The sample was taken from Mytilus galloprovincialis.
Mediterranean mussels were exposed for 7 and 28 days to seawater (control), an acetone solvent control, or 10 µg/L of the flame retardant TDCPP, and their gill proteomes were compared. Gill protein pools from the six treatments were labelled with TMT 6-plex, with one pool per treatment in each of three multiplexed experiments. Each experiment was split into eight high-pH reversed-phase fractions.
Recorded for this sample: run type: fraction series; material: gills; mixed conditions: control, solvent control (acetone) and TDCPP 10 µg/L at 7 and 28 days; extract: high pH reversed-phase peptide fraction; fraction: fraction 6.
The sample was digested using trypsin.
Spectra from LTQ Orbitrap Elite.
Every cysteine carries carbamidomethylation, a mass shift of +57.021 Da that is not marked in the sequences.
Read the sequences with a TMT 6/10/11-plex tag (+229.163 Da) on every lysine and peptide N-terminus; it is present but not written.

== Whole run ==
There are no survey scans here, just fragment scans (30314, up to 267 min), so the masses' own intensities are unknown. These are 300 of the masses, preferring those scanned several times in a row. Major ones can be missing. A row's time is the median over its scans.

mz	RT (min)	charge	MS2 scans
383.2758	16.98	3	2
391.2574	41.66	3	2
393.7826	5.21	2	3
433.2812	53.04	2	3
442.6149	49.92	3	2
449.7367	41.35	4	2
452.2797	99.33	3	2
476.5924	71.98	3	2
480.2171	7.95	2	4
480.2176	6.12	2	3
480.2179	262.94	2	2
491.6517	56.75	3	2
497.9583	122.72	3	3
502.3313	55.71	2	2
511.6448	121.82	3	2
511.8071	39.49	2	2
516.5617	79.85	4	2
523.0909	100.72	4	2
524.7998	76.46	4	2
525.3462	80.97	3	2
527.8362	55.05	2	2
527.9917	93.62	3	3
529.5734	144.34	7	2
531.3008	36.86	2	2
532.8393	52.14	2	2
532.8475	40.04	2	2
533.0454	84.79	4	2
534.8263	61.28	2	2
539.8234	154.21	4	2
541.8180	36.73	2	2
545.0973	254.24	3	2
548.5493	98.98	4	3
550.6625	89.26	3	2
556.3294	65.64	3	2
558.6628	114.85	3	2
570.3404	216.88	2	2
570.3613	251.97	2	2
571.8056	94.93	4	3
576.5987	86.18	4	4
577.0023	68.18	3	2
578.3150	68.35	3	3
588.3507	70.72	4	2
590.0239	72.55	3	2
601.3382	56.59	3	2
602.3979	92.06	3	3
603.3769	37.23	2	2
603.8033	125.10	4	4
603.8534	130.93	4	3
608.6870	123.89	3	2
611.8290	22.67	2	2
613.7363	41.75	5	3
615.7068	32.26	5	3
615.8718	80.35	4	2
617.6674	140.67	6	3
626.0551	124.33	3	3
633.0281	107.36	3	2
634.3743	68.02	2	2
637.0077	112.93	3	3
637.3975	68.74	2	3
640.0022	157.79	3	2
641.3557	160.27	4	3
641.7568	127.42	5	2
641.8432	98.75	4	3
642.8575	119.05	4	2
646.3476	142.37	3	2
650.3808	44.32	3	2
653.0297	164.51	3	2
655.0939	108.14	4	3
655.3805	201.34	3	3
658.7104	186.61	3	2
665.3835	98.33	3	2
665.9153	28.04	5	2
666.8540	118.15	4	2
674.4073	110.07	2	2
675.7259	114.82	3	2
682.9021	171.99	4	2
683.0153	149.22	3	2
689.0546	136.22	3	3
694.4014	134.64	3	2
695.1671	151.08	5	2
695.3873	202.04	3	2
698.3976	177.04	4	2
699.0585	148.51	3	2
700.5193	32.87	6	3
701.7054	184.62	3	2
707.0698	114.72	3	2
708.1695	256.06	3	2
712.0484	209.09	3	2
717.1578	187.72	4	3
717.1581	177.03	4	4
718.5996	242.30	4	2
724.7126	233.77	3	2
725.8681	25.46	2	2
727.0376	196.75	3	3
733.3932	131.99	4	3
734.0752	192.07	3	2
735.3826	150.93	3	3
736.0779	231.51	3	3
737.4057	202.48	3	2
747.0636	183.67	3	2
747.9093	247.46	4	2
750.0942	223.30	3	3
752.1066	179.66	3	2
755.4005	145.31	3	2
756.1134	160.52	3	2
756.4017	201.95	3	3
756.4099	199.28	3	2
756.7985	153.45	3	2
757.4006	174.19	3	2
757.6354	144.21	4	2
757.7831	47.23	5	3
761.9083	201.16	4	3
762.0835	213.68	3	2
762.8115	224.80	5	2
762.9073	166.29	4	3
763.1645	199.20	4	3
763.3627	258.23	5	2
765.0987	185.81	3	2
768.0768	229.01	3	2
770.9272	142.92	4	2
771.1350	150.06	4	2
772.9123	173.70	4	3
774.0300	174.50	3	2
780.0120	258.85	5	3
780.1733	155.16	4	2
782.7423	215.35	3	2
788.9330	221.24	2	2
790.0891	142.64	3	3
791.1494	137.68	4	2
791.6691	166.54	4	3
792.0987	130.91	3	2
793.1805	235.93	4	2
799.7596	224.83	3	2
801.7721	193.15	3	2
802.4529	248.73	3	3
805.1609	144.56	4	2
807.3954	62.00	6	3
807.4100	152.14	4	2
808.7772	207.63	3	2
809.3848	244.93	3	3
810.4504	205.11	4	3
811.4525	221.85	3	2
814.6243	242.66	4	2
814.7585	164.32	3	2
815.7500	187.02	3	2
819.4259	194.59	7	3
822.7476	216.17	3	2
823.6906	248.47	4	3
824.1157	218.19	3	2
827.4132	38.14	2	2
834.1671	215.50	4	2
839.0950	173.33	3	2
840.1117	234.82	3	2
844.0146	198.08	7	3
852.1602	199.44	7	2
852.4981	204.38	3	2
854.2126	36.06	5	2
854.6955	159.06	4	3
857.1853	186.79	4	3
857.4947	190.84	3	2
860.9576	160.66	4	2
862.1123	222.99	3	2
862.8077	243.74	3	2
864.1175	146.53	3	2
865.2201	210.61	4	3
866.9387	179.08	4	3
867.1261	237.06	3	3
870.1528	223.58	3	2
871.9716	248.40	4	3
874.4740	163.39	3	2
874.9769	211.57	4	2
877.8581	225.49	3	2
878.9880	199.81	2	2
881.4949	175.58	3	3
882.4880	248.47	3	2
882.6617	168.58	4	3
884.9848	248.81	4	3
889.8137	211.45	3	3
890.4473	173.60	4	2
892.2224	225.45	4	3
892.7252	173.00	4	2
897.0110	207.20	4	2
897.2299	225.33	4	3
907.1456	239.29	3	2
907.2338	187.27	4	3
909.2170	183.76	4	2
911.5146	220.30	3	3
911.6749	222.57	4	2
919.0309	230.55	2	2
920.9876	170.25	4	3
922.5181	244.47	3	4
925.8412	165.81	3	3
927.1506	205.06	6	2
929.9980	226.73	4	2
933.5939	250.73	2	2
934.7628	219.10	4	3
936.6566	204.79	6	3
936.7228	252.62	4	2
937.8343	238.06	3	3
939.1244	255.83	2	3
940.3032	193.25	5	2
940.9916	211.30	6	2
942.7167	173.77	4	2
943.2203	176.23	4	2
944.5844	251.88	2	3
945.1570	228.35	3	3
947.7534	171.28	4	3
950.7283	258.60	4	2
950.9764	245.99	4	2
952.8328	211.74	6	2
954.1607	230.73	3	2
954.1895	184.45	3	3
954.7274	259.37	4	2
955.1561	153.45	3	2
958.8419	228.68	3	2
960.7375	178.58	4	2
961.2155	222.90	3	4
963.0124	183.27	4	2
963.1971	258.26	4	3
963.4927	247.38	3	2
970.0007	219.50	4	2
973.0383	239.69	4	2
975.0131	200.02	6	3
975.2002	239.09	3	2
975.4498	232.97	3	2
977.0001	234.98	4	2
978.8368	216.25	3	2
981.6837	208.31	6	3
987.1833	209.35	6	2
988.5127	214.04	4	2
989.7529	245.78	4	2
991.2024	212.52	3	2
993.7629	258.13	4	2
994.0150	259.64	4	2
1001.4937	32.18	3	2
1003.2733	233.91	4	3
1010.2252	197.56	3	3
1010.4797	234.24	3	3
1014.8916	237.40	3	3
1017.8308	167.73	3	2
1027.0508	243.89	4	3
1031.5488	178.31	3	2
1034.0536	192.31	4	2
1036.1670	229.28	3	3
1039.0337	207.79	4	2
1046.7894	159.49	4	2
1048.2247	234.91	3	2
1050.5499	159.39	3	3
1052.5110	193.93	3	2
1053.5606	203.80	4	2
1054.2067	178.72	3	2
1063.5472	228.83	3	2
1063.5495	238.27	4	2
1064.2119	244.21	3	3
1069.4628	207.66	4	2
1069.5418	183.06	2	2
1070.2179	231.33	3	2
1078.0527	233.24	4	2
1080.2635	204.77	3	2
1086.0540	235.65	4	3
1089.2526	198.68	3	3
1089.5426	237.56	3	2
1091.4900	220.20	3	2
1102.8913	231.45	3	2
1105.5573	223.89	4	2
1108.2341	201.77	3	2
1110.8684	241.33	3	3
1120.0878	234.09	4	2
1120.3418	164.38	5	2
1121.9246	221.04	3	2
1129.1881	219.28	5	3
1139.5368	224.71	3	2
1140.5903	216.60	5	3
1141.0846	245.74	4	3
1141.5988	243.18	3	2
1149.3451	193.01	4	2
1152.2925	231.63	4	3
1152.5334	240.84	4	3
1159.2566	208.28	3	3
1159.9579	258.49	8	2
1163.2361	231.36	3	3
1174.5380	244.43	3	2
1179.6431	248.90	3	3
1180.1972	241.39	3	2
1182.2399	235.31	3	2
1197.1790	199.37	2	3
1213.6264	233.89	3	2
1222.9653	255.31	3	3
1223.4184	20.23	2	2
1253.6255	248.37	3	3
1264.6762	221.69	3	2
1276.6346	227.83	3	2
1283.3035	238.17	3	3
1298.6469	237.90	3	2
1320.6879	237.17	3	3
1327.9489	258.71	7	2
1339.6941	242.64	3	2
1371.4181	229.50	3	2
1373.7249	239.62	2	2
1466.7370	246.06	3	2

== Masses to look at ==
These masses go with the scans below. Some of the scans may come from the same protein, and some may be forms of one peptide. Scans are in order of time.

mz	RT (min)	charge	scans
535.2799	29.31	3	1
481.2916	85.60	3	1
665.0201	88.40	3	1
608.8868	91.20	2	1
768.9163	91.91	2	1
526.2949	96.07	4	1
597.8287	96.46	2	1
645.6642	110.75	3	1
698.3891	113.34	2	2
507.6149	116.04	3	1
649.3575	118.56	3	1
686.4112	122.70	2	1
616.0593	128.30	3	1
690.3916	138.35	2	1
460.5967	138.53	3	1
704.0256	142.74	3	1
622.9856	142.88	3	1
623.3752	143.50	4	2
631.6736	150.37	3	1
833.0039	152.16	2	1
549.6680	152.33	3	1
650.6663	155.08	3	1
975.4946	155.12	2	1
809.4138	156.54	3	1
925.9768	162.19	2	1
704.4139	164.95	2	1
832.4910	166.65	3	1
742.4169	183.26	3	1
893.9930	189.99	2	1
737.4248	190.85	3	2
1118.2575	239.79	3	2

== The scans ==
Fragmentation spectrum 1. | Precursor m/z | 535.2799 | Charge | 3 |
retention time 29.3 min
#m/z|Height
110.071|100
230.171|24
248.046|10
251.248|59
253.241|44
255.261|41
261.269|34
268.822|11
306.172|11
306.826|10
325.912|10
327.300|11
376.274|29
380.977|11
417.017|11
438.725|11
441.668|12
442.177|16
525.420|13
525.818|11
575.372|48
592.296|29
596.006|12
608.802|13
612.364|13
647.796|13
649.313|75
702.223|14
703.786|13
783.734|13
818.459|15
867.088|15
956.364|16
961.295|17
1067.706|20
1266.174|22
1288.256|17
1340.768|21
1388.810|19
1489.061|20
Fragment assignments:
m/z 376.274: y1
m/z 575.372: y3
m/z 818.459: y5
m/z 592.296: b4
m/z 649.313: b5
m/z 110.071: Imm-H
m/z 230.171: cleaved tag
Sequences that fit:
1. SSGMGHDQAQK [very likely, 95%]

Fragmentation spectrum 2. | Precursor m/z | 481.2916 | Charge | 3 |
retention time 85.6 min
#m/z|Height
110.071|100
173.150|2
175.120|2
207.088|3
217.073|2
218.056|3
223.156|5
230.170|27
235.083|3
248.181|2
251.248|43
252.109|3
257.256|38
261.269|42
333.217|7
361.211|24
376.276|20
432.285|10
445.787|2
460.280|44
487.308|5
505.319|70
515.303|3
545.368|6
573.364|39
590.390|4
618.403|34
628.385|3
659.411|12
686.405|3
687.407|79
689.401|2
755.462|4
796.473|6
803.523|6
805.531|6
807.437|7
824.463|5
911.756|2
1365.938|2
Fragment assignments:
m/z 376.276: y1
m/z 505.319: y2
m/z 618.403: y3
m/z 755.462: y4
m/z 361.211: b1
m/z 460.280: b2
m/z 573.364: b3
m/z 687.407: b4
m/z 824.463: b5
m/z 487.308: y2-H2O
m/z 807.437: b5-NH3
m/z 333.217: a1
m/z 432.285: a2
m/z 545.368: a3
m/z 659.411: a4
m/z 796.473: a5
m/z 252.109: int(NH)
m/z 110.071: Imm-H
m/z 230.170: cleaved tag
Sequences that fit:
1. MVINHIEK [near certain, 99%]

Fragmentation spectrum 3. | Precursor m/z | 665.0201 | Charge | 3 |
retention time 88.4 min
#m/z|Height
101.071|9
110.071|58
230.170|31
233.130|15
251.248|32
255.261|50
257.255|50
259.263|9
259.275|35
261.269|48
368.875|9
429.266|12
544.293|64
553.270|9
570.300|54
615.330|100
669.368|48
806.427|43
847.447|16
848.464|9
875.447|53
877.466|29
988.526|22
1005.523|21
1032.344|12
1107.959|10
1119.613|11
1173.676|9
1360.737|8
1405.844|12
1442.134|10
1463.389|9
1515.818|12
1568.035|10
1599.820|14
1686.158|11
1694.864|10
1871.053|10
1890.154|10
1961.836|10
Fragment assignments: nothing assigned
Sequences that fit: unassigned

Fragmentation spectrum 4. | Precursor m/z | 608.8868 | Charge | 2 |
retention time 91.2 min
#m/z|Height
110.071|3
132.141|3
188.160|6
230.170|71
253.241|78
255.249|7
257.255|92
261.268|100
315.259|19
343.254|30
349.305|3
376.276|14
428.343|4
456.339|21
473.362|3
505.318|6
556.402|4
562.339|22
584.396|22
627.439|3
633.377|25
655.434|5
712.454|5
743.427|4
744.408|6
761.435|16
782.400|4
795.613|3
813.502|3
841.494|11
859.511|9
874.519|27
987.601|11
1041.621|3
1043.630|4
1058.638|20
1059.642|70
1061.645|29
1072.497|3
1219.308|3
Fragment assignments:
m/z 376.276: y1
m/z 505.318: y2
m/z 562.339: y3
m/z 633.377: y4
m/z 761.435: y5
m/z 874.519: y6
m/z 343.254: b1
m/z 456.339: b2
m/z 584.396: b3
m/z 655.434: b4
m/z 712.454: b5
m/z 841.494: b6
m/z 743.427: y5-H2O
m/z 744.408: y5-NH3
m/z 315.259: a1
m/z 428.343: a2
m/z 556.402: a3
m/z 627.439: a4
m/z 813.502: a6
m/z 230.170: cleaved tag
Sequences that fit:
1. LLQAGEK [near certain, 99%]

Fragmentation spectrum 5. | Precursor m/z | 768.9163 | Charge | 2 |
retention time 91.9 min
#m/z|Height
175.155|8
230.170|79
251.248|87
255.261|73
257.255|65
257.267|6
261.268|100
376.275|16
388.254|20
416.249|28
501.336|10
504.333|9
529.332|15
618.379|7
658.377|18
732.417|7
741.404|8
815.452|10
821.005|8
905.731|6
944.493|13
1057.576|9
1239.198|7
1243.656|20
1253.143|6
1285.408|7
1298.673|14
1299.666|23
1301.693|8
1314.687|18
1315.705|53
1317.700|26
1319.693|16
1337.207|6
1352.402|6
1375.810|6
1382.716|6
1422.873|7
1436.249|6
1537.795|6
Fragment assignments:
m/z 376.275: y1
m/z 504.333: y2
m/z 618.379: y3
m/z 732.417: y4
m/z 416.249: b1
m/z 529.332: b2
m/z 658.377: b3
m/z 815.452: y5-CH4SO
m/z 944.493: y6-CH4SO
m/z 388.254: a1
m/z 501.336: a2
m/z 230.170: cleaved tag
Sequences that fit:
1. WIEM[+15.9949]NNQK [near certain, 99%]

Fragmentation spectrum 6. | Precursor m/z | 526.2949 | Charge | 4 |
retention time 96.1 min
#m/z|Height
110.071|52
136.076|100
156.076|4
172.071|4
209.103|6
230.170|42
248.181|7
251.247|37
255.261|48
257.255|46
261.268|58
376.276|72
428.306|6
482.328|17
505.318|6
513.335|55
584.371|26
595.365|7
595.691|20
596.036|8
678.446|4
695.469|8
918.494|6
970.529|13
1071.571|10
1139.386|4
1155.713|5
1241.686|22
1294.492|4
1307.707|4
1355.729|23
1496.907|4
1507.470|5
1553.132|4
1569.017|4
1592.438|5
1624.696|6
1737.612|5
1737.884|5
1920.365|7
Fragment assignments:
m/z 376.276: y1
m/z 513.335: y2
m/z 584.371: y3
m/z 918.494: y6
m/z 695.469: b4
m/z 970.529: b6
m/z 1071.571: b7
m/z 1241.686: b9
m/z 1355.729: b10
m/z 482.328: b2-NH3
m/z 678.446: b4-NH3
m/z 172.071: int(GN)
m/z 209.103: int(AH)
m/z 110.071: Imm-H
m/z 136.076: Imm-Y
m/z 230.170: cleaved tag
Sequences that fit:
1. RIPVCDTLGNYAHK [near certain, 99%]

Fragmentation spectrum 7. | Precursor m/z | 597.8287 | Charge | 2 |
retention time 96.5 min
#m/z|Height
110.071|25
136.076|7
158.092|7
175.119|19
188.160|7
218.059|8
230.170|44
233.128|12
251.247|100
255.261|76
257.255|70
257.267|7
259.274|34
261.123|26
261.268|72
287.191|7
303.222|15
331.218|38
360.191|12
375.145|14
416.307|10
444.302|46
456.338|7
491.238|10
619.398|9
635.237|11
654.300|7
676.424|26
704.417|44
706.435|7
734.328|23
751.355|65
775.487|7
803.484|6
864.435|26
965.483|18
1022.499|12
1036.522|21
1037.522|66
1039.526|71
Fragment assignments:
m/z 175.119: y1
m/z 491.238: y4
m/z 654.300: y5
m/z 751.355: y6
m/z 864.435: y7
m/z 331.218: b1
m/z 444.302: b2
m/z 704.417: b4
m/z 803.484: b5
m/z 158.092: y1-NH3
m/z 375.145: y3-NH3
m/z 734.328: y6-NH3
m/z 303.222: a1
m/z 416.307: a2
m/z 676.424: a4
m/z 775.487: a5
m/z 360.191: int(PYV)
m/z 136.076: Imm-Y
m/z 230.170: cleaved tag
Sequences that fit:
1. TLPYVGCR [near certain, 99%]

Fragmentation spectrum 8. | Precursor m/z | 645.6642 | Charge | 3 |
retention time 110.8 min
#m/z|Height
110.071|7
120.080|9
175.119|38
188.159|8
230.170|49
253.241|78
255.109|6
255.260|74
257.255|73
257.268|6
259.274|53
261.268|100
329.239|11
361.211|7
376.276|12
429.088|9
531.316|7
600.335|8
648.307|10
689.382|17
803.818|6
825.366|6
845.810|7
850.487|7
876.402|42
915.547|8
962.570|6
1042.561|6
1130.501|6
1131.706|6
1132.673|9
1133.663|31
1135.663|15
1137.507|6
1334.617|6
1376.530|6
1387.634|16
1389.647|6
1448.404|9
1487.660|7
Fragment assignments:
m/z 175.119: y1
m/z 648.307: y5
m/z 876.402: y7
m/z 361.211: b1
m/z 531.316: b3
m/z 689.382: b5
m/z 1130.501: y9-NH3
m/z 1387.634: y12-NH3
m/z 600.335: b4-H2O
m/z 1042.561: b8-NH3
m/z 120.080: Imm-F
m/z 230.170: cleaved tag
Sequences that fit:
1. MAVSAVDRPMPNFDR [very likely, 90%]

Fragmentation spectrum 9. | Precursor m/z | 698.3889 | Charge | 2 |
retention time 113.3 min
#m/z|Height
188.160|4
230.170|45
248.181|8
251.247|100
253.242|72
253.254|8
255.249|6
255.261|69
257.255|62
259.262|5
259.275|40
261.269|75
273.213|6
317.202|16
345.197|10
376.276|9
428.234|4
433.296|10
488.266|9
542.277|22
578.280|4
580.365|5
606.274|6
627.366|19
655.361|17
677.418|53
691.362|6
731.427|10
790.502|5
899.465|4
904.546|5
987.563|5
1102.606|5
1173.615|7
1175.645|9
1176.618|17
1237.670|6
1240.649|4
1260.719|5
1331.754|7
Fragment assignments:
m/z 376.276: y1
m/z 433.296: y2
m/z 580.365: y3
m/z 677.418: y4
m/z 790.502: y5
m/z 904.546: y6
m/z 345.197: b1
m/z 606.274: b3
m/z 428.234: b2-CH4SO
m/z 542.277: b3-CH4SO
m/z 655.361: b4-CH4SO
m/z 317.202: a1
m/z 578.280: a3
m/z 230.170: cleaved tag
Sequences that fit:
1. DM[+15.9949]NLPFGK [near certain, 99%]

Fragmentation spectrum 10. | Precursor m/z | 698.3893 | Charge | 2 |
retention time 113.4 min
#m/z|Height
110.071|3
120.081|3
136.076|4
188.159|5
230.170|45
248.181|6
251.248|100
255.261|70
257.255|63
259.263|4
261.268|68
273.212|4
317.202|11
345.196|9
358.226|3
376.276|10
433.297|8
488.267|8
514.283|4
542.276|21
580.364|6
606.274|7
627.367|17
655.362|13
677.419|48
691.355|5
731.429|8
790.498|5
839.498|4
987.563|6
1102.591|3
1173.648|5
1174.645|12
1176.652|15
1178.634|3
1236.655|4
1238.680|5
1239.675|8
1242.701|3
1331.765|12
Same precursor as scan 9 and at about the same time. Recurring here: that scan's b1, b3, y1, y2, y3, y4 and y5.
Fragment assignments:
m/z 376.276: y1
m/z 433.297: y2
m/z 580.364: y3
m/z 677.419: y4
m/z 790.498: y5
m/z 345.196: b1
m/z 606.274: b3
m/z 542.276: b3-CH4SO
m/z 655.362: b4-CH4SO
m/z 317.202: a1
m/z 120.081: Imm-F
m/z 230.170: cleaved tag
Sequences that fit:
1. DM[+15.9949]NLPFGK [near certain, 99%]

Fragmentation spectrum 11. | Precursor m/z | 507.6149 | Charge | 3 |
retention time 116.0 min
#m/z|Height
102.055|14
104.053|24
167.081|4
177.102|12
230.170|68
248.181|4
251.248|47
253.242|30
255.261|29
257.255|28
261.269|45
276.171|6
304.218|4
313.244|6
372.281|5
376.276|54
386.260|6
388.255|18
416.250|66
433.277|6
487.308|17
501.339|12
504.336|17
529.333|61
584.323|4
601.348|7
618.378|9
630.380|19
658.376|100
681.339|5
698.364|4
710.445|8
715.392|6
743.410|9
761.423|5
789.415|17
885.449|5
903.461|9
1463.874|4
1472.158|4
Against scan 5, this peptide measures about 16.00 Da lighter. The peaks in common include that scan's b1, b2, b3, y1, y2 and y3.
Fragment assignments:
m/z 376.276: y1
m/z 504.336: y2
m/z 618.378: y3
m/z 416.250: b1
m/z 529.333: b2
m/z 658.376: b3
m/z 789.415: b4
m/z 903.461: b5
m/z 487.308: y2-NH3
m/z 601.348: y3-NH3
m/z 715.392: y4-NH3
m/z 885.449: b5-H2O
m/z 388.255: a1
m/z 501.339: a2
m/z 630.380: a3
m/z 761.423: a4
m/z 102.055: Imm-E
m/z 104.053: Imm-M
m/z 230.170: cleaved tag
Sequences that fit:
1. WIEMNNQK [near certain, 99%]

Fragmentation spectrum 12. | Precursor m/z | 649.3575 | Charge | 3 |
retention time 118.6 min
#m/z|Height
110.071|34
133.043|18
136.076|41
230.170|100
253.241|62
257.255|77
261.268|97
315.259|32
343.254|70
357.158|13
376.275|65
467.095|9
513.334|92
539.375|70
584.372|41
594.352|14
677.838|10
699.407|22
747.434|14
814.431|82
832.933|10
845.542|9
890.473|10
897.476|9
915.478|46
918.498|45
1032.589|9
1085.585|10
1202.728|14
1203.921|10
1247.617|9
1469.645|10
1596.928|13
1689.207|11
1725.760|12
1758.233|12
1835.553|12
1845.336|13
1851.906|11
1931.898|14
Against scan 6, the neutral mass is about 156.10 Da lighter. The peaks in common include that scan's y1, y2, y3 and y6. Moved by the same mass: that scan's b4 to 539.375 (b3 here), b6 to 814.431 (b5 here), b7 to 915.478 (b6 here), b9 to 1085.585 (b8 here).
Fragment assignments:
m/z 376.275: y1
m/z 513.334: y2
m/z 584.372: y3
m/z 747.434: y4
m/z 918.498: y6
m/z 343.254: b1
m/z 539.375: b3
m/z 699.407: b4
m/z 814.431: b5
m/z 915.478: b6
m/z 1085.585: b8
m/z 897.476: b6-H2O
m/z 315.259: a1
m/z 357.158: int(PVC)
m/z 110.071: Imm-H
m/z 133.043: Imm-C(cam)
m/z 136.076: Imm-Y
m/z 230.170: cleaved tag
Sequences that fit:
1. IPVCDTLGNYAHK [near certain, 99%]

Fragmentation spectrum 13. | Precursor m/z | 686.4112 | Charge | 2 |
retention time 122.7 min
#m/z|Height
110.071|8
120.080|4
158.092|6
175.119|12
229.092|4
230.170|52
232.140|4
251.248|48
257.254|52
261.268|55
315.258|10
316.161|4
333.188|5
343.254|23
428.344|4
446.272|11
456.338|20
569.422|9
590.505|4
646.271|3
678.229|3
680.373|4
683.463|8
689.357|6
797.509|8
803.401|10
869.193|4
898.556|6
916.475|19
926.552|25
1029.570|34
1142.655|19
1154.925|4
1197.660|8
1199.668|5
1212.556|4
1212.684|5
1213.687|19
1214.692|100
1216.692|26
Fragment assignments:
m/z 175.119: y1
m/z 232.140: y2
m/z 333.188: y3
m/z 446.272: y4
m/z 689.357: y6
m/z 803.401: y7
m/z 916.475: y8
m/z 1029.570: y9
m/z 343.254: b1
m/z 456.338: b2
m/z 569.422: b3
m/z 683.463: b4
m/z 797.509: b5
m/z 926.552: b6
m/z 158.092: y1-NH3
m/z 316.161: y3-NH3
m/z 315.258: a1
m/z 428.344: a2
m/z 898.556: a6
m/z 230.170: cleaved tag
Sequences that fit:
1. LILNNEITGR [near certain, 99%]

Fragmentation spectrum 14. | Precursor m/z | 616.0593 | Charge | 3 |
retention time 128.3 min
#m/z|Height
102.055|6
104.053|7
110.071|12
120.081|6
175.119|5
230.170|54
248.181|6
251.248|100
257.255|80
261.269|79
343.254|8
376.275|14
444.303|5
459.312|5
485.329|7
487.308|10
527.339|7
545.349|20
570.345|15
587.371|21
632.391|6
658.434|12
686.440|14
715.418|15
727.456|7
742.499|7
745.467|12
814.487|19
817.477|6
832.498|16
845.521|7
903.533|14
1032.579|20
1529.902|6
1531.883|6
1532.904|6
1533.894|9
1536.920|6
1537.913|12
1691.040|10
Fragment assignments:
m/z 376.275: y1
m/z 487.308: b3
m/z 715.418: b5
m/z 814.487: b6
m/z 459.312: a3
m/z 102.055: Imm-E
m/z 230.170: cleaved tag
Sequences that fit:
1. GLSIDVGEIKK [very likely, 90%]

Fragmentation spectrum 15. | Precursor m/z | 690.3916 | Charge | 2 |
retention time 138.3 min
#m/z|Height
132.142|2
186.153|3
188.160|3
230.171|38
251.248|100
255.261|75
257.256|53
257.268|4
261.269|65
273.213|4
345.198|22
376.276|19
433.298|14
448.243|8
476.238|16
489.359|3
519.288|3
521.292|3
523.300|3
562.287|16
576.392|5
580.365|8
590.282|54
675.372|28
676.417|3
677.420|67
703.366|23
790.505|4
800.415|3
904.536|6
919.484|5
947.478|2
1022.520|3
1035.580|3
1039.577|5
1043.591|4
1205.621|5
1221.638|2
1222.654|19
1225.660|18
Relative to scan 9, the neutral mass is about 15.99 Da lighter. Recurring here: that scan's b1, y1, y2, y3, y4 and y5. Moved by the same mass: that scan's b3 to 590.282.
Fragment assignments:
m/z 376.276: y1
m/z 433.298: y2
m/z 580.365: y3
m/z 677.420: y4
m/z 790.505: y5
m/z 1035.580: y7
m/z 345.198: b1
m/z 476.238: b2
m/z 590.282: b3
m/z 703.366: b4
m/z 800.415: b5
m/z 448.243: a2
m/z 562.287: a3
m/z 675.372: a4
m/z 230.171: cleaved tag
Sequences that fit:
1. DMNLPFGK [near certain, 99%]

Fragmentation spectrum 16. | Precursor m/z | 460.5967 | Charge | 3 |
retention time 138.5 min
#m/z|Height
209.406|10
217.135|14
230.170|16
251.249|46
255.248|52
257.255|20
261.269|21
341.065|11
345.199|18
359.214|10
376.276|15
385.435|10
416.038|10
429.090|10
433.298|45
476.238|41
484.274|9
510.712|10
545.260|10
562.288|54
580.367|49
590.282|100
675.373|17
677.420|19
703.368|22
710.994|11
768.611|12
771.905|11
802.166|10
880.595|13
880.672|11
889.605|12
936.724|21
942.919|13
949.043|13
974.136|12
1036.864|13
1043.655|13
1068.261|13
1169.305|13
The same neutral mass as scan 15, in a different charge state and at about the same time. Shared peaks include scan 15's b1, b2, b3, b4, y1, y2, y3 and y4.
Fragment assignments:
m/z 376.276: y1
m/z 433.298: y2
m/z 580.367: y3
m/z 677.420: y4
m/z 345.199: b1
m/z 476.238: b2
m/z 590.282: b3
m/z 703.368: b4
m/z 562.288: a3
m/z 675.373: a4
m/z 230.170: cleaved tag
Sequences that fit:
1. DMNLPFGK [near certain, 99%]

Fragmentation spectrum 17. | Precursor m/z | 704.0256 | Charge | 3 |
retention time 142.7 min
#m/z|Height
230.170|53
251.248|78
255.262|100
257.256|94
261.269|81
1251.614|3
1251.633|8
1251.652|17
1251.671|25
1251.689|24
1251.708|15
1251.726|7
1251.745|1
Fragment assignments: nothing assigned
Sequences that fit: not identified

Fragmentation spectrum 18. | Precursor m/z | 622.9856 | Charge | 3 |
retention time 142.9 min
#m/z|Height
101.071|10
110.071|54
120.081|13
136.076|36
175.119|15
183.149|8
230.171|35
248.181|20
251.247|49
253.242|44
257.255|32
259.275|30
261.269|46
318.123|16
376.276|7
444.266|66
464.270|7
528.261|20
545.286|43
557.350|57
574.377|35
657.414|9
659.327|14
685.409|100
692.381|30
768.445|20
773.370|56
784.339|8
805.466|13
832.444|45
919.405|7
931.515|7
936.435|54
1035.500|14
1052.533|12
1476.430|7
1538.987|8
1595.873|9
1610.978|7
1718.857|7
Fragment assignments:
m/z 175.119: y1
m/z 545.286: y4
m/z 659.327: y5
m/z 773.370: y6
m/z 936.435: y7
m/z 1035.500: y8
m/z 444.266: b2
m/z 557.350: b3
m/z 685.409: b4
m/z 832.444: b5
m/z 931.515: b6
m/z 318.123: y2-NH3
m/z 528.261: y4-NH3
m/z 919.405: y7-NH3
m/z 768.445: b5-CH4SO
m/z 657.414: a4
m/z 101.071: Imm-Q
m/z 136.076: Imm-Y
m/z 230.171: cleaved tag
Sequences that fit:
1. VDLQM[+15.9949]VYNNPLCR [near certain, 99%]

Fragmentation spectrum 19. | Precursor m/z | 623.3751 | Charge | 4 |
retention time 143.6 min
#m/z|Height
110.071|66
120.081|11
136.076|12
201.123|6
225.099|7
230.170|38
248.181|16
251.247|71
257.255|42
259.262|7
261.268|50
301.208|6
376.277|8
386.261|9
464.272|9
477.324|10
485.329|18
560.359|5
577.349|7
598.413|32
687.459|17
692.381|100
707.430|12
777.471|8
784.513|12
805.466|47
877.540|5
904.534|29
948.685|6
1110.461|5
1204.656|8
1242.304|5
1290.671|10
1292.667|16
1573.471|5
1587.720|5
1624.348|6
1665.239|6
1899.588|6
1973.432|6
Fragment assignments:
m/z 376.277: y1
m/z 477.324: y2
m/z 687.459: y4
m/z 784.513: y5
m/z 386.261: b2
m/z 485.329: b3
m/z 598.413: b4
m/z 136.076: Imm-Y
m/z 230.170: cleaved tag
Sequences that fit:
1. VGVIITDGDSKYPPLTK [very likely, 90%]

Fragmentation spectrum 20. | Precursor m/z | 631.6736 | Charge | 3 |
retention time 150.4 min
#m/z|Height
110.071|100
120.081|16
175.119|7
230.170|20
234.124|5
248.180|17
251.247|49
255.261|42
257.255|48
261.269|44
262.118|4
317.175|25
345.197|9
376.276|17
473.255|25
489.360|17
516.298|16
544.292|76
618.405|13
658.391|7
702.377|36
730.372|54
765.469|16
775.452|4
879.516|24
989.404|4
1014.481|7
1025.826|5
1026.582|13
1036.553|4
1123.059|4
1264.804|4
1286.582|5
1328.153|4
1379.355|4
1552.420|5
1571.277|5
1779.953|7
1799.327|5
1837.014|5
Fragment assignments:
m/z 376.276: y1
m/z 489.360: y2
m/z 618.405: y3
m/z 765.469: y4
m/z 879.516: y5
m/z 1026.582: y6
m/z 345.197: b1
m/z 473.255: b2
m/z 544.292: b3
m/z 730.372: b4
m/z 516.298: a3
m/z 702.377: a4
m/z 234.124: int(FN-CO)
m/z 262.118: int(FN)
m/z 110.071: Imm-H
m/z 120.081: Imm-F
m/z 230.170: cleaved tag
Sequences that fit:
1. DQAWHFNFEIK [near certain, 99%]

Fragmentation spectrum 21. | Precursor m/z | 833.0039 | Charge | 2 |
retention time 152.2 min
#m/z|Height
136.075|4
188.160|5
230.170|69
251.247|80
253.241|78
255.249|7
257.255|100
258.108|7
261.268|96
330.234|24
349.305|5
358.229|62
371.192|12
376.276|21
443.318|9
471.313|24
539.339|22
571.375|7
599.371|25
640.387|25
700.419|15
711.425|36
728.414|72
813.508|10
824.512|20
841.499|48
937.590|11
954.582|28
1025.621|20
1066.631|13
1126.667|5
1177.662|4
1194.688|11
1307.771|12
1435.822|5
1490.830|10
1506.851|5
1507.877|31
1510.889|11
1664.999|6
Fragment assignments:
m/z 376.276: y1
m/z 539.339: y2
m/z 640.387: y3
m/z 711.425: y4
m/z 824.512: y5
m/z 937.590: y6
m/z 1066.631: y7
m/z 1194.688: y8
m/z 1307.771: y9
m/z 358.229: b1
m/z 471.313: b2
m/z 599.371: b3
m/z 728.414: b4
m/z 841.499: b5
m/z 954.582: b6
m/z 1025.621: b7
m/z 1126.667: b8
m/z 1177.662: y8-NH3
m/z 330.234: a1
m/z 443.318: a2
m/z 571.375: a3
m/z 700.419: a4
m/z 813.508: a5
m/z 1664.999: p
m/z 258.108: int(QE)
m/z 371.192: int(IQE)
m/z 136.075: Imm-Y
m/z 230.170: cleaved tag
Sequences that fit:
1. QIQEIIATYK [near certain, 99%]

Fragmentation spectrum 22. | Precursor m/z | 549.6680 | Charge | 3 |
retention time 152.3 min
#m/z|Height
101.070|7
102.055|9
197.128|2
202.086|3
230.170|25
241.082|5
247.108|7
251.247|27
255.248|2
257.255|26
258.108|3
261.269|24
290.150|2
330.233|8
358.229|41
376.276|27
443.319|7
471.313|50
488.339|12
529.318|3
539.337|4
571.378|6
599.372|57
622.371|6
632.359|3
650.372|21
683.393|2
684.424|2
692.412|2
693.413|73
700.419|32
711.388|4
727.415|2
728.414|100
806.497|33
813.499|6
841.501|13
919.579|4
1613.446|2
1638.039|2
Against scan 21, this peptide measures about 18.01 Da lighter. Recurring here: scan 21's b1, b2, b3, b4, b5, y1 and y2. Moved by the same mass: that scan's y3 to 622.371, y4 to 693.413, y5 to 806.497, y6 to 919.579.
Fragment assignments:
m/z 376.276: y1
m/z 539.337: y2
m/z 622.371: y3
m/z 693.413: y4
m/z 806.497: y5
m/z 919.579: y6
m/z 358.229: b1
m/z 471.313: b2
m/z 599.372: b3
m/z 728.414: b4
m/z 841.501: b5
m/z 711.388: b4-NH3
m/z 330.233: a1
m/z 443.319: a2
m/z 571.378: a3
m/z 700.419: a4
m/z 813.499: a5
m/z 247.108: int(T[-18.0106]Y)
m/z 258.108: int(QE)
m/z 101.070: Imm-Q
m/z 102.055: Imm-E
m/z 230.170: cleaved tag
Sequences that fit:
1. QIQEIIAT[-18.0106]YK [very likely, 90%]

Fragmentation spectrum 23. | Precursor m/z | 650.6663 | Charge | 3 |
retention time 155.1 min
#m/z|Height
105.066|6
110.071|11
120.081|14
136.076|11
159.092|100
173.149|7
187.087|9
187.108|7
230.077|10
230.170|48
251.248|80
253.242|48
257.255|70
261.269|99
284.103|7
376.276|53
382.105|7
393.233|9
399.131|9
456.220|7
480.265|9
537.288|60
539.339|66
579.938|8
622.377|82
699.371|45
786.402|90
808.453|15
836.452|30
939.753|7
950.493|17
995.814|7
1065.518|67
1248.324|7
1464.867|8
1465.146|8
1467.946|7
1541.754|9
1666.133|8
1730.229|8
Fragment assignments:
m/z 376.276: y1
m/z 539.339: y2
m/z 699.371: y3
m/z 786.402: y4
m/z 393.233: b1
m/z 480.265: b2
m/z 537.288: b3
m/z 836.452: b5
m/z 950.493: b6
m/z 1065.518: b7
m/z 808.453: a5
m/z 187.108: int(VS)
m/z 230.077: int(ND)
m/z 136.076: Imm-Y
m/z 159.092: Imm-W
m/z 230.170: cleaved tag
Sequences that fit:
1. YSGLWNDVSCYK [near certain, 99%]

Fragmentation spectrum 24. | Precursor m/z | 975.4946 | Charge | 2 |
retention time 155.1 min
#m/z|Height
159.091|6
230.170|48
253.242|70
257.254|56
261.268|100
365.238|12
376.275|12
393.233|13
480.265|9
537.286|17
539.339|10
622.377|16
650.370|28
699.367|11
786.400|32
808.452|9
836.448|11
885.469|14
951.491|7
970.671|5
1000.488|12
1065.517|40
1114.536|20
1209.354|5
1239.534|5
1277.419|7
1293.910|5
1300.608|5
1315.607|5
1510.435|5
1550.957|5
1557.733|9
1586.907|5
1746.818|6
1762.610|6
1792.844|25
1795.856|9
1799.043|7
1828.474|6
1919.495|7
Same neutral mass as scan 23, in a different charge state and at about the same time. Recurring here: that scan's b2, b3, b5, b7, y1, y2, y3 and y4.
Fragment assignments:
m/z 376.275: y1
m/z 539.339: y2
m/z 699.367: y3
m/z 786.400: y4
m/z 885.469: y5
m/z 1000.488: y6
m/z 1114.536: y7
m/z 1300.608: y8
m/z 393.233: b1
m/z 480.265: b2
m/z 537.286: b3
m/z 650.370: b4
m/z 836.448: b5
m/z 1065.517: b7
m/z 365.238: a1
m/z 622.377: a4
m/z 808.452: a5
m/z 159.091: Imm-W
m/z 230.170: cleaved tag
Sequences that fit:
1. YSGLWNDVSCYK [near certain, 99%]

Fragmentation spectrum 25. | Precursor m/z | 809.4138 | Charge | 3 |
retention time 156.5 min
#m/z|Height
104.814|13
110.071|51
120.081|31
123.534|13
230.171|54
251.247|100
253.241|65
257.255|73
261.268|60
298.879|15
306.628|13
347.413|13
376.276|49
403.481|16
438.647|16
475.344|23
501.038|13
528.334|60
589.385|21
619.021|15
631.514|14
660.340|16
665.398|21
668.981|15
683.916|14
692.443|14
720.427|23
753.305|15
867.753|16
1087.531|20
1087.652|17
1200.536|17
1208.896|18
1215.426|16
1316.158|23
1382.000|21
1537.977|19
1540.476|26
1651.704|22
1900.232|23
Fragment assignments:
m/z 376.276: y1
m/z 475.344: y2
m/z 589.385: y3
m/z 720.427: y4
m/z 528.334: b3
m/z 665.398: b4
m/z 110.071: Imm-H
m/z 120.081: Imm-F
m/z 230.171: cleaved tag
Sequences that fit:
1. LANHEFMDSFGVEMNVK [very likely, 90%]

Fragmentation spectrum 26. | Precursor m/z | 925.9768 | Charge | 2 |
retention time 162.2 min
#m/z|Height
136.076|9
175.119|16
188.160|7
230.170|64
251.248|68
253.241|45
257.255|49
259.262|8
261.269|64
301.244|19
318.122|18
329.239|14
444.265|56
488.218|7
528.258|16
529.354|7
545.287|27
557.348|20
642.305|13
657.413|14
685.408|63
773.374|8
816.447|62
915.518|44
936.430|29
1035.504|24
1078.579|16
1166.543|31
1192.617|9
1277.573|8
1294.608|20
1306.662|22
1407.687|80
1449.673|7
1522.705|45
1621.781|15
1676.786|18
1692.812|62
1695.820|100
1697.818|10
Compared with scan 18, this peptide measures about 16.00 Da lighter. Recurring here: that scan's b2, b3, b4, y1, y4, y6, y7 and y8. Moved by the same mass: scan 18's b5 to 816.447, b6 to 915.518.
Fragment assignments:
m/z 175.119: y1
m/z 545.287: y4
m/z 773.374: y6
m/z 936.430: y7
m/z 1035.504: y8
m/z 1166.543: y9
m/z 1294.608: y10
m/z 1407.687: y11
m/z 1522.705: y12
m/z 329.239: b1
m/z 444.265: b2
m/z 557.348: b3
m/z 685.408: b4
m/z 816.447: b5
m/z 915.518: b6
m/z 1078.579: b7
m/z 1192.617: b8
m/z 1306.662: b9
m/z 318.122: y2-NH3
m/z 528.258: y4-NH3
m/z 642.305: y5-NH3
m/z 1277.573: y10-NH3
m/z 301.244: a1
m/z 529.354: a3
m/z 657.413: a4
m/z 488.218: int(DLQM)
m/z 136.076: Imm-Y
m/z 230.170: cleaved tag
Sequences that fit:
1. VDLQMVYNNPLCR [near certain, 99%]

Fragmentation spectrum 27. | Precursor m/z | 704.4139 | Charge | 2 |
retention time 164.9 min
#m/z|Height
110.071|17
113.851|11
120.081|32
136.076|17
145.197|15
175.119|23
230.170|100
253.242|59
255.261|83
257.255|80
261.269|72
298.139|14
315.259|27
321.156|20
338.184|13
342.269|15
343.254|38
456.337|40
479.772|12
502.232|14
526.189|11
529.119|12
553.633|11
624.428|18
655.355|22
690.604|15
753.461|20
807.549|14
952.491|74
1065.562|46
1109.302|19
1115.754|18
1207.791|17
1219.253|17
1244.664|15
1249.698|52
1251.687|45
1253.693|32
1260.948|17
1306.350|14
Fragment assignments:
m/z 175.119: y1
m/z 338.184: y2
m/z 655.355: y5
m/z 952.491: y8
m/z 1065.562: y9
m/z 343.254: b1
m/z 456.337: b2
m/z 624.428: b4
m/z 321.156: y2-NH3
m/z 315.259: a1
m/z 298.139: int(PAE)
m/z 502.232: int(PAEFG)
m/z 120.081: Imm-F
m/z 136.076: Imm-Y
m/z 230.170: cleaved tag
Sequences that fit:
1. ILPAEFGIYR [near certain, 99%]

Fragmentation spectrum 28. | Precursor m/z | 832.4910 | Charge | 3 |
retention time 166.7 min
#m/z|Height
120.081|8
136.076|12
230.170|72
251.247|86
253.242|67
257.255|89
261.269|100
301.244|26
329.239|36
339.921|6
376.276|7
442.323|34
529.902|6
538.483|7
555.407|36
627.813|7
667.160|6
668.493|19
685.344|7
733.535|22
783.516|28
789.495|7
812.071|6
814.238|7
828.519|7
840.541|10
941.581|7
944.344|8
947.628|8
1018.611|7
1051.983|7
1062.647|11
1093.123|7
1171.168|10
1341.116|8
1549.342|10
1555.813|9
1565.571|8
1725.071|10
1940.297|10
Fragment assignments:
m/z 376.276: y1
m/z 733.535: y2
m/z 947.628: y4
m/z 1062.647: y5
m/z 329.239: b1
m/z 442.323: b2
m/z 555.407: b3
m/z 668.493: b4
m/z 783.516: b5
m/z 840.541: b6
m/z 941.581: b7
m/z 301.244: a1
m/z 136.076: Imm-Y
m/z 230.170: cleaved tag
Sequences that fit:
1. VLLLDGTTYDIDVDKK [near certain, 99%]

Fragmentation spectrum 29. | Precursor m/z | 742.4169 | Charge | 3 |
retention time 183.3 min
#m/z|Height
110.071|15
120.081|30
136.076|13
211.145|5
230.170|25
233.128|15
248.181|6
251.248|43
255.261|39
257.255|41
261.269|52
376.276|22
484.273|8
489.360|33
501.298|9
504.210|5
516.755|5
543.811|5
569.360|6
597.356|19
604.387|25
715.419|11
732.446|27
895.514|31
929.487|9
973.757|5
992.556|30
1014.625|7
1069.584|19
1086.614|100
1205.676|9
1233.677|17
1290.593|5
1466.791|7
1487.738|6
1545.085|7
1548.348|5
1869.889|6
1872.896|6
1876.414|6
Fragment assignments:
m/z 376.276: y1
m/z 489.360: y2
m/z 604.387: y3
m/z 732.446: y4
m/z 895.514: y5
m/z 992.556: y6
m/z 501.298: b2
m/z 1086.614: b7
m/z 543.811: b7++
m/z 1233.677: b8
m/z 715.419: y4-NH3
m/z 484.273: b2-NH3
m/z 597.356: b3-NH3
m/z 1069.584: b7-NH3
m/z 211.145: int(IP)
m/z 504.210: int(PYQD)
m/z 120.081: Imm-F
m/z 136.076: Imm-Y
m/z 230.170: cleaved tag
Sequences that fit:
1. DRIPLFDFPYQDLK [near certain, 99%]

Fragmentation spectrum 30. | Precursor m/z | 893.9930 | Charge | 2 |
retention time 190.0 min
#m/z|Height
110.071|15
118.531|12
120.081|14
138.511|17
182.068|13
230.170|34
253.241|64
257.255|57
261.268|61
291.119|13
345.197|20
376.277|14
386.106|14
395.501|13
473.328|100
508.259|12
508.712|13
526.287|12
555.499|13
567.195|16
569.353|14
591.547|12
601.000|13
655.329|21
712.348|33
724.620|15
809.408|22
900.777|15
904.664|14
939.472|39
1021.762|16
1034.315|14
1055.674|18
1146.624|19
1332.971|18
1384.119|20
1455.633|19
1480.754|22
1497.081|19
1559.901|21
Fragment assignments:
m/z 376.277: y1
m/z 473.328: y2
m/z 345.197: b1
m/z 508.259: b2
m/z 655.329: b3
m/z 712.348: b4
m/z 939.472: b6
m/z 120.081: Imm-F
m/z 230.170: cleaved tag
Sequences that fit:
1. DYFGLNFIDPK [near certain, 99%]

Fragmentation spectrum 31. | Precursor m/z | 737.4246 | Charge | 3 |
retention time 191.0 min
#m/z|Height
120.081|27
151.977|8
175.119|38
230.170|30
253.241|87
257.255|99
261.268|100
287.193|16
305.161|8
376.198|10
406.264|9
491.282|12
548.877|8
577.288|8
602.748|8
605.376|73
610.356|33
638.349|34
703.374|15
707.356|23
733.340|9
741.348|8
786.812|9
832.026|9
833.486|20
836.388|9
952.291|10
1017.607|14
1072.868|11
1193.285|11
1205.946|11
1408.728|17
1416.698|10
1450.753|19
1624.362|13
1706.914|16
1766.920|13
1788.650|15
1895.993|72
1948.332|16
Fragment assignments:
m/z 175.119: y1
m/z 605.376: y5
m/z 833.486: y7
m/z 1017.607: y9
m/z 287.193: b1
m/z 491.282: b3
m/z 707.356: b5
m/z 305.161: y2-NH3
m/z 376.198: y3-NH3
m/z 703.374: y6-NH3
m/z 406.264: a2
m/z 120.081: Imm-F
m/z 230.170: cleaved tag
Sequences that fit:
1. GFGTDEKAIIDVLAFR [near certain, 99%]

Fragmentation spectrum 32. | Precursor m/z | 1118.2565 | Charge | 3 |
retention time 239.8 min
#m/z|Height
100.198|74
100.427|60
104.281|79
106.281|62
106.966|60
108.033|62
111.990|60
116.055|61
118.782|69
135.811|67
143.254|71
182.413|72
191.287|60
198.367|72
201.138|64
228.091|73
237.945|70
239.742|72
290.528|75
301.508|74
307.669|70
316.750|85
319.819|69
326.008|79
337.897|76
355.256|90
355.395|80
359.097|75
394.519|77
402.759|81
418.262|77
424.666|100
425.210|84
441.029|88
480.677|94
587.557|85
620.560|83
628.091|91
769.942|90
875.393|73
Fragment assignments: nothing assigned
Sequences that fit: no confident match

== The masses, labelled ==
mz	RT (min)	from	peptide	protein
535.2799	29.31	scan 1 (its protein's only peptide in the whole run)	SSGMGHDQAQK	Ellis van creveld syndrome protein 2 (A0A8B6GQZ4) (rests on one peptide)
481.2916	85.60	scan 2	MVINHIEK	T-complex protein 1 subunit theta (A0A8B6CDY5)
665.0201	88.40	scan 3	unknown	-
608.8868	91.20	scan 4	LLQAGEK	Annexin (A0A8B6CAA6)
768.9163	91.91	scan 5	WIEM[+15.9949]NNQK	phenylalanine--tRNA ligase (A0A8B6EBF2)
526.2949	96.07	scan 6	RIPVCDTLGNYAHK	Thyroglobulin type-1 domain-containing protein (A0A8B6C4T2)
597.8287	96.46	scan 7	TLPYVGCR	Uncharacterized protein (A0A8B6FYG0)
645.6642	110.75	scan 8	MAVSAVDRPMPNFDR	Erythrocyte membrane protein band 4.1 (A0A8B6ENJ2)
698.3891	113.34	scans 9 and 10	DM[+15.9949]NLPFGK	Uncharacterized protein (A0A8B6FYG0)
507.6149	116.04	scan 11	WIEMNNQK	phenylalanine--tRNA ligase (A0A8B6EBF2)
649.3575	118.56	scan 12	IPVCDTLGNYAHK	Thyroglobulin type-1 domain-containing protein (A0A8B6C4T2)
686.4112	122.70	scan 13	LILNNEITGR	Vitellogenin domain-containing protein (A0A8B6DJL7)
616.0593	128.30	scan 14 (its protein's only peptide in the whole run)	GLSIDVGEIKK	Lipoxygenase homology domain-containing protein 1 (A0A8B6EAR2) (rests on one peptide)
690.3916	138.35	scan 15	DMNLPFGK	Uncharacterized protein (A0A8B6FYG0)
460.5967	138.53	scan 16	DMNLPFGK	Uncharacterized protein (A0A8B6FYG0)
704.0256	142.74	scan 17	unknown	-
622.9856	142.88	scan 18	VDLQM[+15.9949]VYNNPLCR	phenylalanine--tRNA ligase (A0A8B6EBF2)
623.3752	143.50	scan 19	VGVIITDGDSKYPPLTK	Uncharacterized protein (A0A8B6FYG0)
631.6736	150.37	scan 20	DQAWHFNFEIK	Erythrocyte membrane protein band 4.1 (A0A8B6ENJ2)
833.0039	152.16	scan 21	QIQEIIATYK	a variant or close relative of Annexin (A0A8B6CAA6)
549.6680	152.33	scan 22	QIQEIIAT[-18.0106]YK	a variant or close relative of Annexin (A0A8B6CAA6)
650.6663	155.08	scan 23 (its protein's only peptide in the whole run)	YSGLWNDVSCYK	C-type lectin superfamily 17 member A (A0A8B6EA68) (rests on one peptide)
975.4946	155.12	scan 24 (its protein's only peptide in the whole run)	YSGLWNDVSCYK	C-type lectin superfamily 17 member A (A0A8B6EA68) (rests on one peptide)
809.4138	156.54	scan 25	LANHEFMDSFGVEMNVK	Uncharacterized protein (A0A8B6FYG0)
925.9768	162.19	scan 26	VDLQMVYNNPLCR	phenylalanine--tRNA ligase (A0A8B6EBF2)
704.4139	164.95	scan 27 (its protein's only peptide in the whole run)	ILPAEFGIYR	SMB domain-containing protein (A0A8B6DYC8) (rests on one peptide)
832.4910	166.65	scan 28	VLLLDGTTYDIDVDKK	Erythrocyte membrane protein band 4.1 (A0A8B6ENJ2)
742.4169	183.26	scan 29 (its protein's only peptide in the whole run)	DRIPLFDFPYQDLK	Hemicentin (A0A8B6D6P0) (rests on one peptide)
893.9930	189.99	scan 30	DYFGLNFIDPK	Erythrocyte membrane protein band 4.1 (A0A8B6ENJ2)
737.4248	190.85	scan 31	GFGTDEKAIIDVLAFR	Annexin (A0A8B6CAA6)
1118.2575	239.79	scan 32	unknown	-

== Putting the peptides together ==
- Scans 4, 21, 22 and 31: 3 peptides of Annexin (MGAL_10B077544, A0A8B6CAA6) or of its close relatives.
- Scans 5, 11, 18 and 26: 2 peptides of phenylalanine--tRNA ligase (MGAL_10B027960, A0A8B6EBF2). These scans cover residues 111-118 and 478-490 of its 496 residues.
- Scans 6 and 12: 2 peptides of Thyroglobulin type-1 domain-containing protein (MGAL_10B089008, A0A8B6C4T2). These scans cover residues 49-62 of its 288 residues.
- Scans 7, 9, 10, 15, 16, 19 and 25: 4 peptides of Uncharacterized protein (MGAL_10B005637, A0A8B6FYG0). These scans cover residues 550-566, 730-737, 865-872 and 897-913 of its 1011 residues.
- Scans 8, 20, 28 and 30: 4 peptides of Erythrocyte membrane protein band 4.1 (MGAL_10B051816, A0A8B6ENJ2). These scans cover residues 27-42, 62-72, 91-101 and 335-349 of its 659 residues.